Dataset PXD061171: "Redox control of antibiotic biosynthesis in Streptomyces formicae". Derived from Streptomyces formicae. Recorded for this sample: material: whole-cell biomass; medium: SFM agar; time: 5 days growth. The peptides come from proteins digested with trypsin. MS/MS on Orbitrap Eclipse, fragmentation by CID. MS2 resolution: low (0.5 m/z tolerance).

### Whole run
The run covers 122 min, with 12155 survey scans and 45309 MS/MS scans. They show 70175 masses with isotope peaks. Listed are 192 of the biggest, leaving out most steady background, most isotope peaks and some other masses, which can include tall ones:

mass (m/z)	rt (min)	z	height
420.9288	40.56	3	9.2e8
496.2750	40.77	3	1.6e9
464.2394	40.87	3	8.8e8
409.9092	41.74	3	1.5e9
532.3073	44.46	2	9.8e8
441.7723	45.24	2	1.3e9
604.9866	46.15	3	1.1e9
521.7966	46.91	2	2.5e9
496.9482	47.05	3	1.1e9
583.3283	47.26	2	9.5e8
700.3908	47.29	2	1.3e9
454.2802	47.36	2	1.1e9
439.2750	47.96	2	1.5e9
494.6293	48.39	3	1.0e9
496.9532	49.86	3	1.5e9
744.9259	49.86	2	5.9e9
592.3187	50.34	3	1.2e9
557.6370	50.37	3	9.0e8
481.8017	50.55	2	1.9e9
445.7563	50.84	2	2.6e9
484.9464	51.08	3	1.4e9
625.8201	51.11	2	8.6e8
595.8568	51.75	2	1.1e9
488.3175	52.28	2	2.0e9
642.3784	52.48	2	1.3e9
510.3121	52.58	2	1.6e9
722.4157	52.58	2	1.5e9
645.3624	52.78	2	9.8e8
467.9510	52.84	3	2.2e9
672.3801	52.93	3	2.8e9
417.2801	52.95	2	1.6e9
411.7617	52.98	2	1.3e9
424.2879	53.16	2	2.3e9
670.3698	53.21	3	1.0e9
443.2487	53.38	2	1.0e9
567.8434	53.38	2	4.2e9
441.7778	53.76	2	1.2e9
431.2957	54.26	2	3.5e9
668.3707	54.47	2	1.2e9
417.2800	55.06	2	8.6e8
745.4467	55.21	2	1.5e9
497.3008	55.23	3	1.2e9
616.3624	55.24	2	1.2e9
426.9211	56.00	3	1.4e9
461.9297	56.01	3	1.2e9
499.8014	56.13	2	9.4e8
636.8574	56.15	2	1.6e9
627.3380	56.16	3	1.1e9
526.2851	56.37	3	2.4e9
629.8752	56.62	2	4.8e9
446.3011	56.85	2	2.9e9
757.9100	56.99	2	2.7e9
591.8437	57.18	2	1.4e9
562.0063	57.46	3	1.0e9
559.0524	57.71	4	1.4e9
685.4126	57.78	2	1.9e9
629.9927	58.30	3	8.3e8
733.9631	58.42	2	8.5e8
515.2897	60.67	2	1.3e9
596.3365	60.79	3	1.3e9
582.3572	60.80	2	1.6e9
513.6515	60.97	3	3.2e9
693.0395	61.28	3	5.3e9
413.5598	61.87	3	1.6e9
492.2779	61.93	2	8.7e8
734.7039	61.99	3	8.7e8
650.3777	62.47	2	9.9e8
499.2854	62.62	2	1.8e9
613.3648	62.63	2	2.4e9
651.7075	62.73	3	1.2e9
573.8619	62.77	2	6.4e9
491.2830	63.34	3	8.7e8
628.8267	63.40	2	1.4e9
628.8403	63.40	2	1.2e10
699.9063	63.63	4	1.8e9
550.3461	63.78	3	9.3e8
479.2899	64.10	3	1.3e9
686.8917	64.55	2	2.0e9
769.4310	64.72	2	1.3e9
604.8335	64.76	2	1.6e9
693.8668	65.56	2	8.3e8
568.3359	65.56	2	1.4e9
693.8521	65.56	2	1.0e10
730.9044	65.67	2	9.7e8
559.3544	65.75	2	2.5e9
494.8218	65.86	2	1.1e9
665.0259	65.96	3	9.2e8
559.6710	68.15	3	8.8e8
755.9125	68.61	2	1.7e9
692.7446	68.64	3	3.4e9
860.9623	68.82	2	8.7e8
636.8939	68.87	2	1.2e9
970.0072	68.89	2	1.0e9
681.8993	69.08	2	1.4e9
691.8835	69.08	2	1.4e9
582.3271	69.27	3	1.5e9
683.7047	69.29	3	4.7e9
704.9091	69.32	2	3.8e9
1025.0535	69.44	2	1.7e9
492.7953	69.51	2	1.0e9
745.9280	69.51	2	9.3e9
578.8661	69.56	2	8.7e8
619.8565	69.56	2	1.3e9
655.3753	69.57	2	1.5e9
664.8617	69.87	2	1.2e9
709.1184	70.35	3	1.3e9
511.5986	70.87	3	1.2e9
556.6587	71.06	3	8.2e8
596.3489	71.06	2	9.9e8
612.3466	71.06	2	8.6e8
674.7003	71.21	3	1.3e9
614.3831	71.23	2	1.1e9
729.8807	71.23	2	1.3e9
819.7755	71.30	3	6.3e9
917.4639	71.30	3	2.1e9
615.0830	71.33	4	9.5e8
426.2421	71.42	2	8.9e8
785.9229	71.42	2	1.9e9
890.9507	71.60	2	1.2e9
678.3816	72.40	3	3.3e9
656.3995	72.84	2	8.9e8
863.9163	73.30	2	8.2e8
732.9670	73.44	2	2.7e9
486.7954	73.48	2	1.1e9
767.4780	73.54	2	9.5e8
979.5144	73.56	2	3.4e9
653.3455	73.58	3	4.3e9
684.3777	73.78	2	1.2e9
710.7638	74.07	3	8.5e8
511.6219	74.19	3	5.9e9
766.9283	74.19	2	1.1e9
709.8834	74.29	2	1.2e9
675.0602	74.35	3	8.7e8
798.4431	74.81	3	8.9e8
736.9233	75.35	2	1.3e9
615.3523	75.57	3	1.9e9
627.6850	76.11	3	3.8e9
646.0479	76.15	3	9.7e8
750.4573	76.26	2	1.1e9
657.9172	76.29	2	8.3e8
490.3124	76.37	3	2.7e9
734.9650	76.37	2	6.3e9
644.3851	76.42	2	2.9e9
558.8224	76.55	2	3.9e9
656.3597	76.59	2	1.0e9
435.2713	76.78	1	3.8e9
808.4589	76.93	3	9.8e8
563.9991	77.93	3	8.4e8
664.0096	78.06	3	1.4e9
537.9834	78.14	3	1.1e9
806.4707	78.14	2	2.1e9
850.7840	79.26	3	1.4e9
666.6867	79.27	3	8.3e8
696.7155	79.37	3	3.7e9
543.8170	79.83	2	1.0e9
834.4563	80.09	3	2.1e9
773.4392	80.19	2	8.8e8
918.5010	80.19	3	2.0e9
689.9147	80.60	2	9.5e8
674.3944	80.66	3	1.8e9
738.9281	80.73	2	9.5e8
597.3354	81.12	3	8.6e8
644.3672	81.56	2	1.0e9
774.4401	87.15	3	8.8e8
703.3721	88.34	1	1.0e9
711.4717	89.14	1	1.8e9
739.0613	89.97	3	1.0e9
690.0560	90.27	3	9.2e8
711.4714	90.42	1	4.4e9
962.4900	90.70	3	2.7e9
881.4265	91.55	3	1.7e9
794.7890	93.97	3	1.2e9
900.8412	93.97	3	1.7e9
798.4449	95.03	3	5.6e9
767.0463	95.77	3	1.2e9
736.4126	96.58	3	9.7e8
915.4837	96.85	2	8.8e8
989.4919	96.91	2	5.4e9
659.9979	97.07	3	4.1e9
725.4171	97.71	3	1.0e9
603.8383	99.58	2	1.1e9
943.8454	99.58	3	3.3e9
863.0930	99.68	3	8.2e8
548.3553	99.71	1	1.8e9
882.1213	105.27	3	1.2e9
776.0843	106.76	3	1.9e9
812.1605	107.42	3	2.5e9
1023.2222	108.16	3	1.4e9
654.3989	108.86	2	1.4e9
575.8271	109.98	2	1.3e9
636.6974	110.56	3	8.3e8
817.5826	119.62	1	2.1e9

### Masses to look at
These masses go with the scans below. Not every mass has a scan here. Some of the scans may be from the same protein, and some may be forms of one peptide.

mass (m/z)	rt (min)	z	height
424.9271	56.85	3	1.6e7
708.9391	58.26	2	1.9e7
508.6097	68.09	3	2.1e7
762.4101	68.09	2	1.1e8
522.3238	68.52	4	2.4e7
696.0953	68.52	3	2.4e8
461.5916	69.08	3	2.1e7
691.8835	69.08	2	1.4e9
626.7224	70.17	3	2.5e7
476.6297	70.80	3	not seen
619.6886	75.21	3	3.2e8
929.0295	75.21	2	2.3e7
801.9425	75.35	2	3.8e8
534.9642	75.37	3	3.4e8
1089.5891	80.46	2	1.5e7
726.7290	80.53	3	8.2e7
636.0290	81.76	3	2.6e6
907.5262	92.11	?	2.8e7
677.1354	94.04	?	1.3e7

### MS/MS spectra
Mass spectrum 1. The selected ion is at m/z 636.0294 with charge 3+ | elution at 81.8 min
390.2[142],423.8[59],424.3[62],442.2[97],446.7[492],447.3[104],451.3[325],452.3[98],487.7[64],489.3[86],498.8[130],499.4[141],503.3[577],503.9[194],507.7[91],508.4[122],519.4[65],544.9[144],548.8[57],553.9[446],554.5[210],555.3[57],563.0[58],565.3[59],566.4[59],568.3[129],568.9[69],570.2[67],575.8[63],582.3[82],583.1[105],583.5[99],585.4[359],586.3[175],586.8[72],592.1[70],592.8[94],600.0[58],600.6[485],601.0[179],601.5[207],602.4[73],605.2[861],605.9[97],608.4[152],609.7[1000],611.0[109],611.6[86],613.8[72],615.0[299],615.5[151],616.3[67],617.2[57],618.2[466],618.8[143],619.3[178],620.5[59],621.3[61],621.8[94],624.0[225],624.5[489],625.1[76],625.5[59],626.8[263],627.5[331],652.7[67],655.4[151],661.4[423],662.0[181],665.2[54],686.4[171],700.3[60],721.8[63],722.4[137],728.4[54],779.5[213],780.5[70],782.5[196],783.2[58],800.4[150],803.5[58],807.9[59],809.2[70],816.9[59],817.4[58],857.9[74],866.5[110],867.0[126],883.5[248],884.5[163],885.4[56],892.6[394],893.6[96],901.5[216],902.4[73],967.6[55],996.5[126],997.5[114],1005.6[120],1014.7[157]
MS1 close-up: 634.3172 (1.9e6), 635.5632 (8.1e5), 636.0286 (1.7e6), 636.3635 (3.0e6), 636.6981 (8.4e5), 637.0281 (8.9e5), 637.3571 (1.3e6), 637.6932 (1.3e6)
Best candidate: (+304.21)-FGVNGIITNTPDVVR
ID confidence: very high, 99%
Source protein: Glycerophosphoryl diester phosphodiesterase (KY5_1899, A0A291Q610)
Matched peaks: 424.3: a1+, 451.3: y8++, 503.3: b7++, 507.7: y9++, 553.9: b8++, 585.4: y5+, 586.3: y5+ 13C, 592.8: y11++, 608.4: b3+, 611.0: b9++, 661.4: b10++, 686.4: y6+, 722.4: b4+, 779.5: b5+, 780.5: b5+ 13C, 800.4: y7+, 866.5: b14++, 892.6: b6+, 893.6: b6+ 13C, 901.5: y8+, 902.4: y8+ 13C, 1005.6: b7+, 1014.7: y9+

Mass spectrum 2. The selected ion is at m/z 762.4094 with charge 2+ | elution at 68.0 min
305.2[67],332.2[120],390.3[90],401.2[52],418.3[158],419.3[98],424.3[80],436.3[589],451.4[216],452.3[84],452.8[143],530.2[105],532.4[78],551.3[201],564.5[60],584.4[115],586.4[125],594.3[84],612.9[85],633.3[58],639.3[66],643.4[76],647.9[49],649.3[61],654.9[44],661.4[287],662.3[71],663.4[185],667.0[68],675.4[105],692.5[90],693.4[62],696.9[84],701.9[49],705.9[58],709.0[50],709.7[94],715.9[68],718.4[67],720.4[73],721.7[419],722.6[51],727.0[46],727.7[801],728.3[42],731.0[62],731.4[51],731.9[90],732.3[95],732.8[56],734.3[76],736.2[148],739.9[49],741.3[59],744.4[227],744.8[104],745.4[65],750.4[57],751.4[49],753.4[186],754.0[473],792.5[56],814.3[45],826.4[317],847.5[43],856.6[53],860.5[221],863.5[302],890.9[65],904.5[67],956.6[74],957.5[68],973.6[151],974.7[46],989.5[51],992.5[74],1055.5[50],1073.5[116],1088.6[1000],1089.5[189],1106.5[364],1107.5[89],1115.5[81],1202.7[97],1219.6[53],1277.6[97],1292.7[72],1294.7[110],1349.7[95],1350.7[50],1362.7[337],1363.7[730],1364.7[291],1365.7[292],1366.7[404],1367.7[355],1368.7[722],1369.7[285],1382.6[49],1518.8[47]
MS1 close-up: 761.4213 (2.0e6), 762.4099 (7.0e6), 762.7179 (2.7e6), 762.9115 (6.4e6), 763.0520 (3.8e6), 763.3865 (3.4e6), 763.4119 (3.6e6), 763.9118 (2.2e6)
Best candidate: (+304.21)-LNEAQLDNFR
ID confidence: very high, 99%
Source protein: Pyruvate dehydrogenase E1 component (KY5_2168, A0A291Q6P7)
Matched peaks: 305.2: y2-NH3+, 390.3: a1+, 418.3: b1+ or y3-H2O+, 436.3: y3+, 532.4: b2+, 551.3: y4+, 643.4: b3-H2O+, 661.4: b3+, 662.3: b3+ 13C, 732.3: b4+, 753.4: p-H2O++, 792.5: y6+, 860.5: b5+, 863.5: y7+, 956.6: b6-NH3+, 973.6: b6+, 974.7: b6+ 13C, 992.5: y8+, 1088.6: b7+, 1106.5: y9+, 1107.5: y9+ 13C, 1202.7: b8+, 1349.7: b9+, 1350.7: b9+ 13C

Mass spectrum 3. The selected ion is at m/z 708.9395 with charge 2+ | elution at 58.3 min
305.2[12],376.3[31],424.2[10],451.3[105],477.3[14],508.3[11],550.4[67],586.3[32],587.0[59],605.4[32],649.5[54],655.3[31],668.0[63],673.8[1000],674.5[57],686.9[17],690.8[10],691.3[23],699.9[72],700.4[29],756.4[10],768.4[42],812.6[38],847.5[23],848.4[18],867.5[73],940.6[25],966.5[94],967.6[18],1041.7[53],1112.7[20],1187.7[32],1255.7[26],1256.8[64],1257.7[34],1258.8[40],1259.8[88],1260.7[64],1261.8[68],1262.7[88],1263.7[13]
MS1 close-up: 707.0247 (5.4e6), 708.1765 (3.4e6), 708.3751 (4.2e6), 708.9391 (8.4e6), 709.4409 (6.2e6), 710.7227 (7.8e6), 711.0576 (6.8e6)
Best candidate: (+304.21)-ATQYVVK(+304.21)
ID confidence: very high, 99%
Source protein: WD40 repeat domain-containing protein (J4032_34130, A0ABY3WT55)
Matched peaks: 376.3: b1+, 451.3: y1+, 477.3: b2+, 550.4: y2+, 605.4: b3+, 649.5: y3+, 699.9: p-H2O++, 768.4: b4+, 812.6: y4+, 867.5: b5+, 940.6: y5+, 966.5: b6+, 967.6: b6+ 13C, 1041.7: y6+

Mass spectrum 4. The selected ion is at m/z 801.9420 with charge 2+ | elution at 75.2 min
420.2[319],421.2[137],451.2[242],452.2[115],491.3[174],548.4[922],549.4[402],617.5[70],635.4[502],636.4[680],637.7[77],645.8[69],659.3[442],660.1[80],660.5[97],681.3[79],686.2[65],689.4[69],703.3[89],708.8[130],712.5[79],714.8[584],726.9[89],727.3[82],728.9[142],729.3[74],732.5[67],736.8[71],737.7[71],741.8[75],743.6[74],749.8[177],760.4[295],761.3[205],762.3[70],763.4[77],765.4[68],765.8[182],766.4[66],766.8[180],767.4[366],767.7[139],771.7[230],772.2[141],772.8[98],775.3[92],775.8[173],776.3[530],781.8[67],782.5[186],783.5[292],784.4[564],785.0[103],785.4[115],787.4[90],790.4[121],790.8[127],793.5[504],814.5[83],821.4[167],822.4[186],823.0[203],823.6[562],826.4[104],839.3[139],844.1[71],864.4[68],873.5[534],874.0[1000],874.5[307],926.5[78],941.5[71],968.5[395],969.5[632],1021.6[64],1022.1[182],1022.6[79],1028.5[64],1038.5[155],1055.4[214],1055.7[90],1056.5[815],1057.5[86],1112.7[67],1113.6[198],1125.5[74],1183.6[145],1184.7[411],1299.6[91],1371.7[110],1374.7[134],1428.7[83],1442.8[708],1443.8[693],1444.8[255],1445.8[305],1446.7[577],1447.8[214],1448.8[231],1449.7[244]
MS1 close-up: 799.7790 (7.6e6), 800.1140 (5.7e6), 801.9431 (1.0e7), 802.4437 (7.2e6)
Best candidate: (+304.21)-DAGSWFSPK(+304.21)
ID confidence: high, 90%
Source protein: Glycerophosphoryl diester phosphodiesterase (KY5_1899, A0A291Q610)
Matched peaks: 420.2: b1+, 451.2: y1+, 491.3: b2+, 548.4: y2+, 549.4: y2+ 13C, 635.4: y3+ or b4+, 765.4: y4-NH3+, 782.5: y4+, 821.4: b5+, 968.5: y5+, 1038.5: y6-NH3+, 1055.7: y6+, 1112.7: y7+, 1183.6: y8+

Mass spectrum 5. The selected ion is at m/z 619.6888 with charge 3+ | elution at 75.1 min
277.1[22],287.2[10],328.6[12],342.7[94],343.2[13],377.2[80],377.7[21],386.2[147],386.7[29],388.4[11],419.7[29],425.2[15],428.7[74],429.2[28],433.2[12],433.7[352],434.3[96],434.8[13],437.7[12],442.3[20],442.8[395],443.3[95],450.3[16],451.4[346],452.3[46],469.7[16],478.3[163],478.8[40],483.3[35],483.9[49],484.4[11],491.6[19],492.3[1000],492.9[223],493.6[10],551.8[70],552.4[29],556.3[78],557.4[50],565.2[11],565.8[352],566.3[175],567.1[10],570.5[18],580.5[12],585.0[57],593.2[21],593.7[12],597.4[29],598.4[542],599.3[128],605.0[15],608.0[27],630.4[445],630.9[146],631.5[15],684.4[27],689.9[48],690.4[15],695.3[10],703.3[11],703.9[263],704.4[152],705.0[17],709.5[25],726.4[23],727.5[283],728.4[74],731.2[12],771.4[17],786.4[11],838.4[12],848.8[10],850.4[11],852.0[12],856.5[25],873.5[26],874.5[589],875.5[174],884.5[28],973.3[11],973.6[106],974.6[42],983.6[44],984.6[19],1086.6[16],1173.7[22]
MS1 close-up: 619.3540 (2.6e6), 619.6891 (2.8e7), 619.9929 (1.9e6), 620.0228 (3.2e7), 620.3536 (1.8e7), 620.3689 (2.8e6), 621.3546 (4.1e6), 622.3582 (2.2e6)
Best candidate: (+304.21)-NHQSLVFEFK(+304.21)
ID confidence: very high, 99%
Source protein: Glycerophosphoryl diester phosphodiesterase (KY5_1899, A0A291Q610)
Matched peaks: 342.7: b3++, 386.2: b4++, 433.7: b5-H2O++, 442.8: b5++, 451.4: y1+, 452.3: y1+ 13C, 478.3: y5-H2O++, 483.3: b6-H2O++, 492.3: b6++, 556.3: b2+, 565.8: b7++, 598.4: y2+, 599.3: y2+ 13C, 630.4: b8++, 684.4: b3+, 703.9: b9++, 709.5: y3-H2O+, 727.5: y3+, 728.4: y3+ 13C, 856.5: y4-H2O+, 874.5: y4+, 875.5: y4+ 13C, 884.5: b5+, 973.6: y5+, 974.6: y5+ 13C, 983.6: b6+, 984.6: b6+ 13C, 1173.7: y7+

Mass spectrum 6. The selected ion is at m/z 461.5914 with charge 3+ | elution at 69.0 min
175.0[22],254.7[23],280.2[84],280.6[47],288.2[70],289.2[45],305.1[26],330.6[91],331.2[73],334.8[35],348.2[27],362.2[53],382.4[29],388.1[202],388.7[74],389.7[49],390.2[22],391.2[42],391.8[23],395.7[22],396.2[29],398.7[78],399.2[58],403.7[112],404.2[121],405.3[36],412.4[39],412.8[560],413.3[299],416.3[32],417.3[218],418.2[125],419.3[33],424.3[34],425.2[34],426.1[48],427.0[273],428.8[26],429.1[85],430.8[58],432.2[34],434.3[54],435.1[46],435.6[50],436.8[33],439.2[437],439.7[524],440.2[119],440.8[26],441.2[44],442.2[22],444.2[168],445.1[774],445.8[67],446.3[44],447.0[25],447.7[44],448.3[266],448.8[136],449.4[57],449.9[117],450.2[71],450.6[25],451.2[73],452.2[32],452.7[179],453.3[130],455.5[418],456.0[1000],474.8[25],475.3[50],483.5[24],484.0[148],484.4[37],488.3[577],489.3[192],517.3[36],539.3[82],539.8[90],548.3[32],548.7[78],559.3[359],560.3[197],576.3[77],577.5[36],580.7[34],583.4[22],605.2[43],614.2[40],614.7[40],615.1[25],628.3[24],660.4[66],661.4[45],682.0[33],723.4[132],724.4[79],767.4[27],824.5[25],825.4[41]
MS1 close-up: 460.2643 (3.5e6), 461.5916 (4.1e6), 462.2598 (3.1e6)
Best candidate: (+304.21)-VGDFTAAEIR
ID confidence: very high, 99%
Source protein: Glycerophosphoryl diester phosphodiesterase (KY5_1899, A0A291Q610)
Matched peaks: 175.0: y1+, 280.2: y5++, 288.2: y2+, 330.6: y6++, 404.2: b1+ or y7++, 412.8: b5++, 417.3: y3+, 439.2: b6-H2O++, 448.3: b6++, 452.7: y8-H2O++, 455.5: p-H2O+++, 484.0: b7++, 488.3: y4+, 489.3: y4+ 13C, 539.3: b8-H2O++, 559.3: y5+, 576.3: b3+, 577.5: b3+ 13C, 660.4: y6+, 723.4: b4+, 724.4: b4+ 13C, 824.5: b5+

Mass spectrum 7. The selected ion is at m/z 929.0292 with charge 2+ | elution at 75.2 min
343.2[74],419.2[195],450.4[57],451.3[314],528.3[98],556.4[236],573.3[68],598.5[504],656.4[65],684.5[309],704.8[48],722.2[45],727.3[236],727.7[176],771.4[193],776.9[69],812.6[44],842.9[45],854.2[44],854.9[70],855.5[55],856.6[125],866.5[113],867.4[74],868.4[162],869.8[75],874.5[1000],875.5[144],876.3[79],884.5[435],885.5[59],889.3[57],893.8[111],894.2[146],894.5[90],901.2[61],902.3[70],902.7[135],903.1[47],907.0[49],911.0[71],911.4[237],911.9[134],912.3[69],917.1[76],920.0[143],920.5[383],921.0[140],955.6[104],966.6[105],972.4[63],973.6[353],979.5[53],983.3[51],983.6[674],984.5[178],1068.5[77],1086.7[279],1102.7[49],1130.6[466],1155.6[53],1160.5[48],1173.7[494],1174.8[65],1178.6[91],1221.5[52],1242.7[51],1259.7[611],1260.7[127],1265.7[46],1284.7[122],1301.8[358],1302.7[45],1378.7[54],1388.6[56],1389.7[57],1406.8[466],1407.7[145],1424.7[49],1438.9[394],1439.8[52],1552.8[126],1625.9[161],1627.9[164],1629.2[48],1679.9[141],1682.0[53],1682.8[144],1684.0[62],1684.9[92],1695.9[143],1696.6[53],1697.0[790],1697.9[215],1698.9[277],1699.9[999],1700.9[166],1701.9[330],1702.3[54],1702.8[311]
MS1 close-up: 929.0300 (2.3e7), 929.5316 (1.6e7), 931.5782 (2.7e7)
The same neutral mass as scan 5, in a different charge state and at about the same time. The peaks in common include that scan's b5+, b6+, y1+, y2+, y3+, y4+, y5+ and y7+.
Best candidate: (+304.21)-NHQSLVFEFK(+304.21)
ID confidence: very high, 99%
Source protein: Glycerophosphoryl diester phosphodiesterase (KY5_1899, A0A291Q610)
Matched peaks: 419.2: b1+, 451.3: y1+, 528.3: a2+, 556.4: b2+, 598.5: y2+, 656.4: a3+, 684.5: b3+, 727.7: y3+, 771.4: b4+, 856.6: y4-H2O+ or a5+, 866.5: b5-H2O+, 874.5: y4+, 875.5: y4+ 13C, 884.5: b5+, 885.5: b5+ 13C, 920.5: p-H2O++, 955.6: y5-H2O+ or a6+, 966.6: b6-NH3+, 973.6: y5+, 983.6: b6+, 984.5: b6+ 13C, 1086.7: y6+, 1102.7: a7+, 1130.6: b7+, 1173.7: y7+, 1174.8: y7+ 13C, 1242.7: b8-NH3+, 1259.7: b8+, 1260.7: b8+ 13C, 1284.7: y8-NH3+, 1301.8: y8+, 1302.7: y8+ 13C, 1389.7: b9-NH3+, 1406.8: b9+, 1407.7: b9+ 13C, 1438.9: y9+, 1439.8: y9+ 13C

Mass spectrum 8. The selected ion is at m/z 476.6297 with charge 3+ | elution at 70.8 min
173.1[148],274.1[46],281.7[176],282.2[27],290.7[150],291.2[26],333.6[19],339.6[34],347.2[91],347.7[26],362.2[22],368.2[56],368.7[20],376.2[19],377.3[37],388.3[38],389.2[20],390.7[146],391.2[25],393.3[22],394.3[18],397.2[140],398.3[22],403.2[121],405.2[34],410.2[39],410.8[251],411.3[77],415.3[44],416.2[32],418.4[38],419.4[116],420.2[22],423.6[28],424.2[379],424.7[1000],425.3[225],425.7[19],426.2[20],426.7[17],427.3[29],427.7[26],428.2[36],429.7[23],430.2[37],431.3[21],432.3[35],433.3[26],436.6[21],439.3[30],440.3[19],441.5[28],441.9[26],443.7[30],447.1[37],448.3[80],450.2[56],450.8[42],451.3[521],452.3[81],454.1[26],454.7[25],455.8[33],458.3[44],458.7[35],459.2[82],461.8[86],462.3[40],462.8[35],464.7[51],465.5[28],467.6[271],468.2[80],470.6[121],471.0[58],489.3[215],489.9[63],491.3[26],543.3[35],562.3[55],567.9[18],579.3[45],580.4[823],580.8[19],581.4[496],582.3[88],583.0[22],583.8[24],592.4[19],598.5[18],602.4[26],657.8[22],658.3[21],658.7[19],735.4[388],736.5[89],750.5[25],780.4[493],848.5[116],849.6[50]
Best candidate: (+304.21)-LYPGIEK(+304.21)
ID confidence: very high, 99%
Source protein: Glycerophosphoryl diester phosphodiesterase (KY5_1899, A0A291Q610)
Matched peaks: 290.7: y2++, 347.2: y3++, 418.4: b1+, 424.2: y5++, 451.3: y1+, 452.3: y1+ 13C, 470.6: p-H2O+++, 489.3: b6++, 562.3: y2-H2O+, 580.4: y2+, 735.4: b4+, 736.5: b4+ 13C, 750.5: y4+, 848.5: b5+, 849.6: b5+ 13C

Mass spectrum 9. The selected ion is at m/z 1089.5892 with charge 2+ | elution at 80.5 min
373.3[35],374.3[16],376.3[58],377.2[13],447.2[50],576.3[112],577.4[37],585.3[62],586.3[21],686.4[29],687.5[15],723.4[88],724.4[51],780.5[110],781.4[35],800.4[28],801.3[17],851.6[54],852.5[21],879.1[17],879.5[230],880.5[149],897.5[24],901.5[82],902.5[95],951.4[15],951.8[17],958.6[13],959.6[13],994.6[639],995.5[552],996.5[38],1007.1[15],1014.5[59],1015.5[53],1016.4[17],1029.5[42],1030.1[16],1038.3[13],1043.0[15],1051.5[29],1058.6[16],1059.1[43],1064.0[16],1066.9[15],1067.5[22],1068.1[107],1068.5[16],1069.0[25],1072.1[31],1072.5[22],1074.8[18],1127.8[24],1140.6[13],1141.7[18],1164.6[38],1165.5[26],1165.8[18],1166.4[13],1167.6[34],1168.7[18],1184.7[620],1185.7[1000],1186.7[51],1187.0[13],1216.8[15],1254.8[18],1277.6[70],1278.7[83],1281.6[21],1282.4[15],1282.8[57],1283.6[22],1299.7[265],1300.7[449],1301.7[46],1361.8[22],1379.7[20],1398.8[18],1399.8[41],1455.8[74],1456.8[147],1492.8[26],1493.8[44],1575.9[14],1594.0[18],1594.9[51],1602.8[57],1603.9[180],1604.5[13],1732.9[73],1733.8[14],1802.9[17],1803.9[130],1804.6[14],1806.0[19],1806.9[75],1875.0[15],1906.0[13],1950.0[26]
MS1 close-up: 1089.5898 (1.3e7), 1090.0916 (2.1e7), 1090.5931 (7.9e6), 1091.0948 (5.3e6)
Compared with scan 1, this peptide measures about 272.10 Da heavier. The peaks in common include scan 1's y5+, y6+, y7+, y8+ and y9+. Shifted by that mass: scan 1's b4+ to 994.6 (b7+ here), b5+ to 1051.5 (b8+ here), b6+ to 1164.6 (b9+ here), b7+ to 1277.6 (b10+ here).
Best candidate: (+304.21)-AAEFGVN(+0.98)GIITNTPDVVR
ID confidence: very high, 99%
Source protein: Glycerophosphoryl diester phosphodiesterase (KY5_1899, A0A291Q610)
Matched peaks: 373.3: y3+, 376.3: b1+, 377.2: b1+ 13C, 447.2: b2+, 576.3: b3+, 577.4: b3+ 13C, 585.3: y5+, 586.3: y5+ 13C, 686.4: y6+, 687.5: y6+ 13C, 723.4: b4+, 724.4: b4+ 13C, 780.5: b5+, 781.4: b5+ 13C, 800.4: y7+, 801.3: y7+ 13C, 851.6: a6+, 879.5: b6+, 880.5: b6+ 13C, 901.5: y8+, 902.5: y17++, 994.6: b7+, 1014.5: y9+, 1051.5: b8+, 1127.8: y10+, 1164.6: b9+, 1165.5: b9+ 13C, 1167.6: y11-NH3+, 1168.7: y11-NH3+ 13C, 1184.7: y11+, 1277.6: b10+, 1281.6: y12-H2O+, 1282.8: y12-NH3+, 1283.6: y12-NH3+ 13C, 1299.7: y12+, 1361.8: b11-NH3+, 1455.8: y14+, 1492.8: b12+, 1602.8: y15+

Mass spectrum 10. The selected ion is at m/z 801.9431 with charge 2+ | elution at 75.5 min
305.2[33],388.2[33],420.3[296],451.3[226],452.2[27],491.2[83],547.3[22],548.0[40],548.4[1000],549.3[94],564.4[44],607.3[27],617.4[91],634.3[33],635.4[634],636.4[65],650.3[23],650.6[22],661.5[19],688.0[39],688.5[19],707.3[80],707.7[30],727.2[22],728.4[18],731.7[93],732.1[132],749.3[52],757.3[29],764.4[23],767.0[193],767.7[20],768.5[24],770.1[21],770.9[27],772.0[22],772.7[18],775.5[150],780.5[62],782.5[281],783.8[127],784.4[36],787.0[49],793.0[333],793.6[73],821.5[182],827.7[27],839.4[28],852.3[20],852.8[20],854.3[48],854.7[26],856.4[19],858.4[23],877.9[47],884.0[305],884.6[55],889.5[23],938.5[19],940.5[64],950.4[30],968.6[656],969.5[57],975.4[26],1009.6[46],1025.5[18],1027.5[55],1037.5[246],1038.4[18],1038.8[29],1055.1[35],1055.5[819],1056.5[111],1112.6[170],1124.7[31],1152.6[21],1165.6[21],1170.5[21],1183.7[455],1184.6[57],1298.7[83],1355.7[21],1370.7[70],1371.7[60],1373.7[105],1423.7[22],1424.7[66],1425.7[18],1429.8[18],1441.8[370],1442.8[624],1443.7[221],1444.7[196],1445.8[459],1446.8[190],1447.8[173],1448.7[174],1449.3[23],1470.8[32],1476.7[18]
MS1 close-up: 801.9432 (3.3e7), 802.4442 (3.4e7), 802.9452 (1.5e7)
The same precursor as scan 4 and at about the same time. The peaks in common include scan 4's b2+, b5+, y1+, y2+, y4+, y5+, y7+ and y8+.
Best candidate: (+304.21)-DAGSWFSPK(+304.21)
ID confidence: very high, 99%
Source protein: Glycerophosphoryl diester phosphodiesterase (KY5_1899, A0A291Q610)
Matched peaks: 420.3: b1+, 451.3: y1+, 452.2: y1+ 13C, 491.2: b2+, 548.4: y2+, 549.3: y2+ 13C, 607.3: a4+, 617.4: b4-H2O+, 635.4: y3+, 636.4: y3+ 13C, 782.5: y4+, 793.0: p-H2O++, 821.5: b5+, 940.5: a6+, 950.4: b6-H2O+, 968.6: y5+, 969.5: y5+ 13C, 1027.5: a7+, 1037.5: b7-H2O+, 1038.4: b7-H2O+ 13C, 1055.5: y6+ or b7+, 1112.6: y7+, 1152.6: b8+, 1165.6: y8-H2O+, 1183.7: y8+, 1184.6: y8+ 13C

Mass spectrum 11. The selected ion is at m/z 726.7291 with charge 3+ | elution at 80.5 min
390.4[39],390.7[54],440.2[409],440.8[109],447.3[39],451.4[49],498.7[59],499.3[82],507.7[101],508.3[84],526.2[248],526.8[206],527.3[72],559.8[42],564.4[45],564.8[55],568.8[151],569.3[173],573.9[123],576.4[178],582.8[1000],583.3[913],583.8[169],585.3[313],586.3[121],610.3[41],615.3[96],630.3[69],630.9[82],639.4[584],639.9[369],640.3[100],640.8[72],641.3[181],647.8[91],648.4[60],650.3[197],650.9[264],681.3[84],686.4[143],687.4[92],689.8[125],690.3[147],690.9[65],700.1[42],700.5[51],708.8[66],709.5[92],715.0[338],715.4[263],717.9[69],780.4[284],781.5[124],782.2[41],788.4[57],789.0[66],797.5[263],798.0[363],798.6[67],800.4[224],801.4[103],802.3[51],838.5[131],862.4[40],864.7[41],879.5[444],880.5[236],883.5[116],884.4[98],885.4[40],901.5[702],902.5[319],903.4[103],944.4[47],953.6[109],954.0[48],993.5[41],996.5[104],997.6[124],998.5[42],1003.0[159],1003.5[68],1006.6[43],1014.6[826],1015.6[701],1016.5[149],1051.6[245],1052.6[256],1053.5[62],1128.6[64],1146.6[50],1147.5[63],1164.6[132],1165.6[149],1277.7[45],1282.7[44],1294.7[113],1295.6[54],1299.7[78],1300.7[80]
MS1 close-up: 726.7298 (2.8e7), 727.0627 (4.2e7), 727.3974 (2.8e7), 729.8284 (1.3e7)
The same neutral mass as scan 9, in a different charge state and at about the same time. The peaks in common include that scan's b9+, b10+, y5+, y6+, y7+, y8+, y9+ and y12+.
Best candidate: (+304.21)-AAEFGVN(+0.98)GIITNTPDVVR
ID confidence: high, 85%
Next best: another sequence or form [very low, 15%]
Source protein: Glycerophosphoryl diester phosphodiesterase (KY5_1899, A0A291Q610)
Matched peaks: 440.2: b6++, 447.3: b2+, 451.4: y8++, 507.7: y9++, 564.4: y10++, 573.9: b9-H2O++, 576.4: b3+, 582.8: b9++, 585.3: y5+, 586.3: y5+ 13C, 639.4: b10++, 650.3: y12++, 686.4: y6+, 689.8: b11++, 700.1: y13++, 780.4: b5+, 781.5: b5+ 13C, 797.5: b13++, 800.4: y7+, 801.4: y7+ 13C, 879.5: b6+, 880.5: b6+ 13C, 901.5: y8+, 902.5: y8+ 13C, 993.5: b17-H2O++, 996.5: y9-H2O+, 997.6: y9-NH3+, 998.5: y9-NH3+ 13C, 1014.6: y9+, 1051.6: b8+, 1164.6: b9+, 1277.7: b10+, 1282.7: y12-NH3+, 1299.7: y12+, 1300.7: y12+ 13C

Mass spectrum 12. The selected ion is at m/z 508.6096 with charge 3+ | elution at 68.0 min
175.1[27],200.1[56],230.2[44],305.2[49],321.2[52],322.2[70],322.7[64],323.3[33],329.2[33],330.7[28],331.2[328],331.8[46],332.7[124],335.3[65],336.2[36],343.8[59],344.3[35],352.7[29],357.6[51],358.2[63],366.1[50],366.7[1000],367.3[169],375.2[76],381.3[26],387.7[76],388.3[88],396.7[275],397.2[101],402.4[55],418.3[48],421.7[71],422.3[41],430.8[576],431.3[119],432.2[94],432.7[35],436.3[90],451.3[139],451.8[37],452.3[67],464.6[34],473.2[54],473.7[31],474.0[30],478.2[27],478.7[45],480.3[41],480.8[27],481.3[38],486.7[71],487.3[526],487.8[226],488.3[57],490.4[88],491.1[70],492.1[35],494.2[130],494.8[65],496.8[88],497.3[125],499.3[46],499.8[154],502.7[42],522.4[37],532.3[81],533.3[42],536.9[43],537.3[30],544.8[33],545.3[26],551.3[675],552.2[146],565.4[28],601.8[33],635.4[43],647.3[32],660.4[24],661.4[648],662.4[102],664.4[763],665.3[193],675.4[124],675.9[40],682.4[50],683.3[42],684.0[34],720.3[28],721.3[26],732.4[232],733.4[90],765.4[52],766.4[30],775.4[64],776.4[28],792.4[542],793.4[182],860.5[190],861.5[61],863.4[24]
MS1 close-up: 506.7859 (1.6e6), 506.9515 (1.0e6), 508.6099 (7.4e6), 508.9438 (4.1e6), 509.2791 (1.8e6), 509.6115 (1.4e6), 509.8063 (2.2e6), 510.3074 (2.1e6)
The same neutral mass as scan 2, in a different charge state and at about the same time. Shared peaks include scan 2's b2+, b3+, b4+, b5+, y3+, y4+, y6+ and y7+.
Best candidate: (+304.21)-LNEAQLDNFR
ID confidence: very high, 99%
Source protein: Pyruvate dehydrogenase E1 component (KY5_2168, A0A291Q6P7)
Matched peaks: 175.1: y1+, 322.2: y2+, 331.2: b3++, 332.7: y5++, 366.7: b4++, 396.7: y6++, 418.3: b1+, 430.8: b5++, 436.3: y3+, 487.3: b6++, 496.8: y8++, 532.3: b2+, 551.3: y4+, 552.2: y4+ 13C, 661.4: b3+, 662.4: b3+ 13C, 664.4: y5+, 665.3: y5+ 13C, 675.4: b9++, 732.4: b4+, 733.4: b4+ 13C, 792.4: y6+, 793.4: y6+ 13C, 860.5: b5+, 861.5: b5+ 13C, 863.4: y7+

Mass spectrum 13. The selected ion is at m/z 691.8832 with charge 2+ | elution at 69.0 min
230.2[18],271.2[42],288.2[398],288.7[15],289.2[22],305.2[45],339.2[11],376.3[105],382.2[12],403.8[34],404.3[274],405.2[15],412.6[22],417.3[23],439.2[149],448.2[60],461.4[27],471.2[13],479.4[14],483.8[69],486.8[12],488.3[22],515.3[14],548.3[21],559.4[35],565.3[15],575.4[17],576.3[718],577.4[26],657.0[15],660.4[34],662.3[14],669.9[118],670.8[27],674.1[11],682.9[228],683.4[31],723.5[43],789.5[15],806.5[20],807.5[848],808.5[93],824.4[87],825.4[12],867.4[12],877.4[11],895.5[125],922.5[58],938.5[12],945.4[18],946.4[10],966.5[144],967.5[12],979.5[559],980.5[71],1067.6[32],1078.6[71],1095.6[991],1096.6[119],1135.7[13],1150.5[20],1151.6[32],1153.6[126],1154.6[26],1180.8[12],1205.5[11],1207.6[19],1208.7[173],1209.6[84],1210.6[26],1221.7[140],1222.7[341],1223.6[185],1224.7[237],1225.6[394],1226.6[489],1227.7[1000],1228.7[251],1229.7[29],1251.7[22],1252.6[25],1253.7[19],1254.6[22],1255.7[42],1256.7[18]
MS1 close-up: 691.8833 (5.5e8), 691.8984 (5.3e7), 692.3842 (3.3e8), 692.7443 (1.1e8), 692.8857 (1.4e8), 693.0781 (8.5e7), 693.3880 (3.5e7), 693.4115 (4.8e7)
The same neutral mass as scan 6, in a different charge state and at about the same time. Shared peaks include scan 6's b3+, b4+, b5+, y2+, y3+, y4+, y5+ and y6+.
Best candidate: (+304.21)-VGDFTAAEIR
ID confidence: very high, 99%
Source protein: Glycerophosphoryl diester phosphodiesterase (KY5_1899, A0A291Q610)
Matched peaks: 288.2: y2+, 376.3: a1+, 404.3: b1+, 405.2: b1+ 13C, 417.3: y3+, 461.4: b2+, 488.3: y4+, 548.3: a3+, 559.4: y5+, 576.3: b3+, 577.4: b3+ 13C, 660.4: y6+, 682.9: p-H2O++, 723.5: b4+, 807.5: y7+, 808.5: y7+ 13C, 824.4: b5+, 825.4: b5+ 13C, 895.5: b6+, 922.5: y8+, 966.5: b7+, 967.5: b7+ 13C, 979.5: y9+, 980.5: y9+ 13C, 1067.6: a8+, 1078.6: b8-NH3+, 1095.6: b8+, 1096.6: b8+ 13C, 1208.7: b9+, 1209.6: b9+ 13C

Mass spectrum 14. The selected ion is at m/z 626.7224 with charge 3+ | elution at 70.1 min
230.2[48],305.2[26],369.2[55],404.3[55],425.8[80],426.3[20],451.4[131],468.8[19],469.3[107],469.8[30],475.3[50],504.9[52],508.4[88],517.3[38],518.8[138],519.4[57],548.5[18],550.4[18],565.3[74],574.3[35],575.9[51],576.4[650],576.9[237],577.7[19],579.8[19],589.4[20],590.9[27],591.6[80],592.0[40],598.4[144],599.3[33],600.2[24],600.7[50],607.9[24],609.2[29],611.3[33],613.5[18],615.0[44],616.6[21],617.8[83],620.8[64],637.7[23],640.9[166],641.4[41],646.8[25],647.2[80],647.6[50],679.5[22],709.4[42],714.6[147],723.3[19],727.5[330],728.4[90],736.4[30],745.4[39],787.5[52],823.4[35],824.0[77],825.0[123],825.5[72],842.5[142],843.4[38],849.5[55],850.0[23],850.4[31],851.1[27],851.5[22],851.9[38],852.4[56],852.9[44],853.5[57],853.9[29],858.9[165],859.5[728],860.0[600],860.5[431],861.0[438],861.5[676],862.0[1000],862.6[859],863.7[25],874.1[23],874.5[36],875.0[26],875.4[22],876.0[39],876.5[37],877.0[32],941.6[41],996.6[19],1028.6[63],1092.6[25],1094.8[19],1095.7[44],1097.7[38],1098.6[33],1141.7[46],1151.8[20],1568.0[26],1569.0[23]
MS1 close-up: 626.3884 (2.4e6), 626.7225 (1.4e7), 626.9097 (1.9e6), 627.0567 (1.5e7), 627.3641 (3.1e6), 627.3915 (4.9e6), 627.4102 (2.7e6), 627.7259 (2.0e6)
Best candidate: (+304.21)-K(+304.21)LSVDEFK(+304.21)
ID confidence: very high, 99%
Source protein: Pyruvate dehydrogenase E1 component (KY5_2168, A0A291Q6P7)
Matched peaks: 425.8: b2++, 451.4: y1+, 469.3: b3++, 518.8: b4++, 576.4: b5++, 598.4: y2+, 599.3: y2+ 13C, 640.9: b6++, 714.6: b7++, 727.5: y3+, 728.4: y3+ 13C, 842.5: y4+, 843.4: y4+ 13C, 941.6: y5+, 1028.6: y6+, 1141.7: y7+, 1151.8: b5+

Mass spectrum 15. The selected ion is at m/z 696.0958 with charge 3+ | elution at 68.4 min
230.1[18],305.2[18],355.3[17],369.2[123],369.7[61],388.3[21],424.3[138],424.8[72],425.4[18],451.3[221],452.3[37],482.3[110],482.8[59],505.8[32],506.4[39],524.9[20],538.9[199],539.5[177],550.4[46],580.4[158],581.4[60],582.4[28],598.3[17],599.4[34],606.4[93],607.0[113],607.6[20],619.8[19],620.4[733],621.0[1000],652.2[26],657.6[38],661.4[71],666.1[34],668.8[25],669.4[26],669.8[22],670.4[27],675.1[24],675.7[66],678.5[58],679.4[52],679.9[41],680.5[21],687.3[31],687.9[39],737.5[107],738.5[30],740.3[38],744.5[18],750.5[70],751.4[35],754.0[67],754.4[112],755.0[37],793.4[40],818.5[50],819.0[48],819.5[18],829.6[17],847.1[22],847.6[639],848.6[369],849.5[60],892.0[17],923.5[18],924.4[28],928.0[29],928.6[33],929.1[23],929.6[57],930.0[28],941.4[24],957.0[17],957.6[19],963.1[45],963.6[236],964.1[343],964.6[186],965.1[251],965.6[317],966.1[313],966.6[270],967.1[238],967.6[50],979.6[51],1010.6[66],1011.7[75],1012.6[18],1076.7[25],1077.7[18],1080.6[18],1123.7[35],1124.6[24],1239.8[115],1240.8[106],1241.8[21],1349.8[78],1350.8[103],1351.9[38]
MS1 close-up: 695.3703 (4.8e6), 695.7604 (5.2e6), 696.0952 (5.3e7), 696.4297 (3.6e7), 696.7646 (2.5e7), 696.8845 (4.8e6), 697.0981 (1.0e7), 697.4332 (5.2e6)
Against scan 8, this peptide measures about 658.40 Da heavier. The peaks in common include scan 8's y1+, y2+, y4+ and y5++. Shifted by that mass, divided by the ion's charge: scan 8's b1+ to 1076.7 (b4+ here), b6++ to 818.5 (b9++ here).
Best candidate: (+304.21)-K(+304.21)PELYPGIEK(+304.21)
ID confidence: very high, 99%
Source protein: Glycerophosphoryl diester phosphodiesterase (KY5_1899, A0A291Q610)
Matched peaks: 369.2: b1++, 424.3: y5++, 451.3: y1+, 452.3: y1+ 13C, 482.3: b3++, 505.8: y6++, 538.9: b4++, 580.4: y2+, 581.4: y2+ 13C, 620.4: b5++, 737.5: b1+, 738.5: b1+ 13C, 750.5: y4+, 751.4: y4+ 13C, 754.4: b8++, 818.5: b9++, 847.6: y5+, 848.6: y5+ 13C, 963.6: b3+, 1010.6: y6+, 1076.7: b4+, 1077.7: b4+ 13C, 1123.7: y7+, 1124.6: y7+ 13C, 1239.8: b5+, 1240.8: b5+ 13C, 1349.8: y9+

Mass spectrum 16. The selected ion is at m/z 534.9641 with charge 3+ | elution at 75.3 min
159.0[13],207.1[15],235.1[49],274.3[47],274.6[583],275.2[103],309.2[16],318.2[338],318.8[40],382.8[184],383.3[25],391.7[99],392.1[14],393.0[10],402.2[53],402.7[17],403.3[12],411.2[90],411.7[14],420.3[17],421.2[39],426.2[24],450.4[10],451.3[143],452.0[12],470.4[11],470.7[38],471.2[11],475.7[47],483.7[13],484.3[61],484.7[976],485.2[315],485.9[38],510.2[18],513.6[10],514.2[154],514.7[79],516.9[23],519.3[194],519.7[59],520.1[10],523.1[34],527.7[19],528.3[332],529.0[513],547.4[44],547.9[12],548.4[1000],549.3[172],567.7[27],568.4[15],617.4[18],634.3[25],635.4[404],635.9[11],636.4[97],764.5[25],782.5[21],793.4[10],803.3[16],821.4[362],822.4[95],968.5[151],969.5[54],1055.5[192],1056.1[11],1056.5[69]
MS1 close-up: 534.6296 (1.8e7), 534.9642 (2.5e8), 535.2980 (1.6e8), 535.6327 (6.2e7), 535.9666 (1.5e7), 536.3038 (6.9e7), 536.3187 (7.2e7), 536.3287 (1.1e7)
The same neutral mass as scan 4, at another charge and at about the same time. Recurring here: that scan's b5+, y1+, y2+ and y4+.
Best candidate: (+304.21)-DAGSWFSPK(+304.21)
ID confidence: very high, 99%
Source protein: Glycerophosphoryl diester phosphodiesterase (KY5_1899, A0A291Q610)
Matched peaks: 274.6: y2++ or b3++, 318.2: b4++, 382.8: y4-H2O++, 391.7: y4++, 402.2: b5-H2O++, 411.2: b5++, 451.3: y1+, 484.7: b6++ or y5++, 519.3: b7-H2O++ or y6-H2O++, 528.3: y6++ or b7++, 548.4: y2+, 549.3: y2+ 13C, 567.7: b8-H2O++, 635.4: y3+, 764.5: y4-H2O+, 782.5: y4+, 821.4: b5+, 822.4: b5+ 13C, 968.5: y5+ or b6+, 1055.5: y6+ or b7+

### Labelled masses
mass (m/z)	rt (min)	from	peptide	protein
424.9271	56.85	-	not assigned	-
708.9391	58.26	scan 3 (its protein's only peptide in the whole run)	(+304.21)-ATQYVVK(+304.21)	WD40 repeat domain-containing protein (A0ABY3WT55) (rests on one peptide)
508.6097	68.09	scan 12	(+304.21)-LNEAQLDNFR	Pyruvate dehydrogenase E1 component (A0A291Q6P7)
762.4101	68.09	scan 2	(+304.21)-LNEAQLDNFR	Pyruvate dehydrogenase E1 component (A0A291Q6P7)
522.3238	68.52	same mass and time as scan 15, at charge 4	(+304.21)-K(+304.21)PELYPGIEK(+304.21)	Glycerophosphoryl diester phosphodiesterase (A0A291Q610)
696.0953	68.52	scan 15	(+304.21)-K(+304.21)PELYPGIEK(+304.21)	Glycerophosphoryl diester phosphodiesterase (A0A291Q610)
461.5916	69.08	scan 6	(+304.21)-VGDFTAAEIR	Glycerophosphoryl diester phosphodiesterase (A0A291Q610)
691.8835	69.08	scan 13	(+304.21)-VGDFTAAEIR	Glycerophosphoryl diester phosphodiesterase (A0A291Q610)
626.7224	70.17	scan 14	(+304.21)-K(+304.21)LSVDEFK(+304.21)	Pyruvate dehydrogenase E1 component (A0A291Q6P7)
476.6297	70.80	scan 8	(+304.21)-LYPGIEK(+304.21)	Glycerophosphoryl diester phosphodiesterase (A0A291Q610)
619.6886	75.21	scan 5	(+304.21)-NHQSLVFEFK(+304.21)	Glycerophosphoryl diester phosphodiesterase (A0A291Q610)
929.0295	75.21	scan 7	(+304.21)-NHQSLVFEFK(+304.21)	Glycerophosphoryl diester phosphodiesterase (A0A291Q610)
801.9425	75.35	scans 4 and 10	(+304.21)-DAGSWFSPK(+304.21)	Glycerophosphoryl diester phosphodiesterase (A0A291Q610)
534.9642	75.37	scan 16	(+304.21)-DAGSWFSPK(+304.21)	Glycerophosphoryl diester phosphodiesterase (A0A291Q610)
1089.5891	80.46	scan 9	(+304.21)-AAEFGVN(+0.98)GIITNTPDVVR	Glycerophosphoryl diester phosphodiesterase (A0A291Q610)
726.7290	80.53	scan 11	(+304.21)-AAEFGVN(+0.98)GIITNTPDVVR	Glycerophosphoryl diester phosphodiesterase (A0A291Q610)
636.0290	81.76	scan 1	(+304.21)-FGVNGIITNTPDVVR	Glycerophosphoryl diester phosphodiesterase (A0A291Q610)
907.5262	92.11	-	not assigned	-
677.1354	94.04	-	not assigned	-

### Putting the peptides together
- Scans 1, 4, 5, 6, 7, 8, 9, 10, 11, 13, 15 and 16: 7 peptides of Glycerophosphoryl diester phosphodiesterase (KY5_1899, A0A291Q610). These scans cover residues 111-120, 123-131, 150-169 and 275-292 of its 298 residues.
- Scans 2, 12 and 14: 2 peptides of Pyruvate dehydrogenase E1 component (KY5_2168, A0A291Q6P7). These scans cover residues 164-173 and 421-428 of its 898 residues.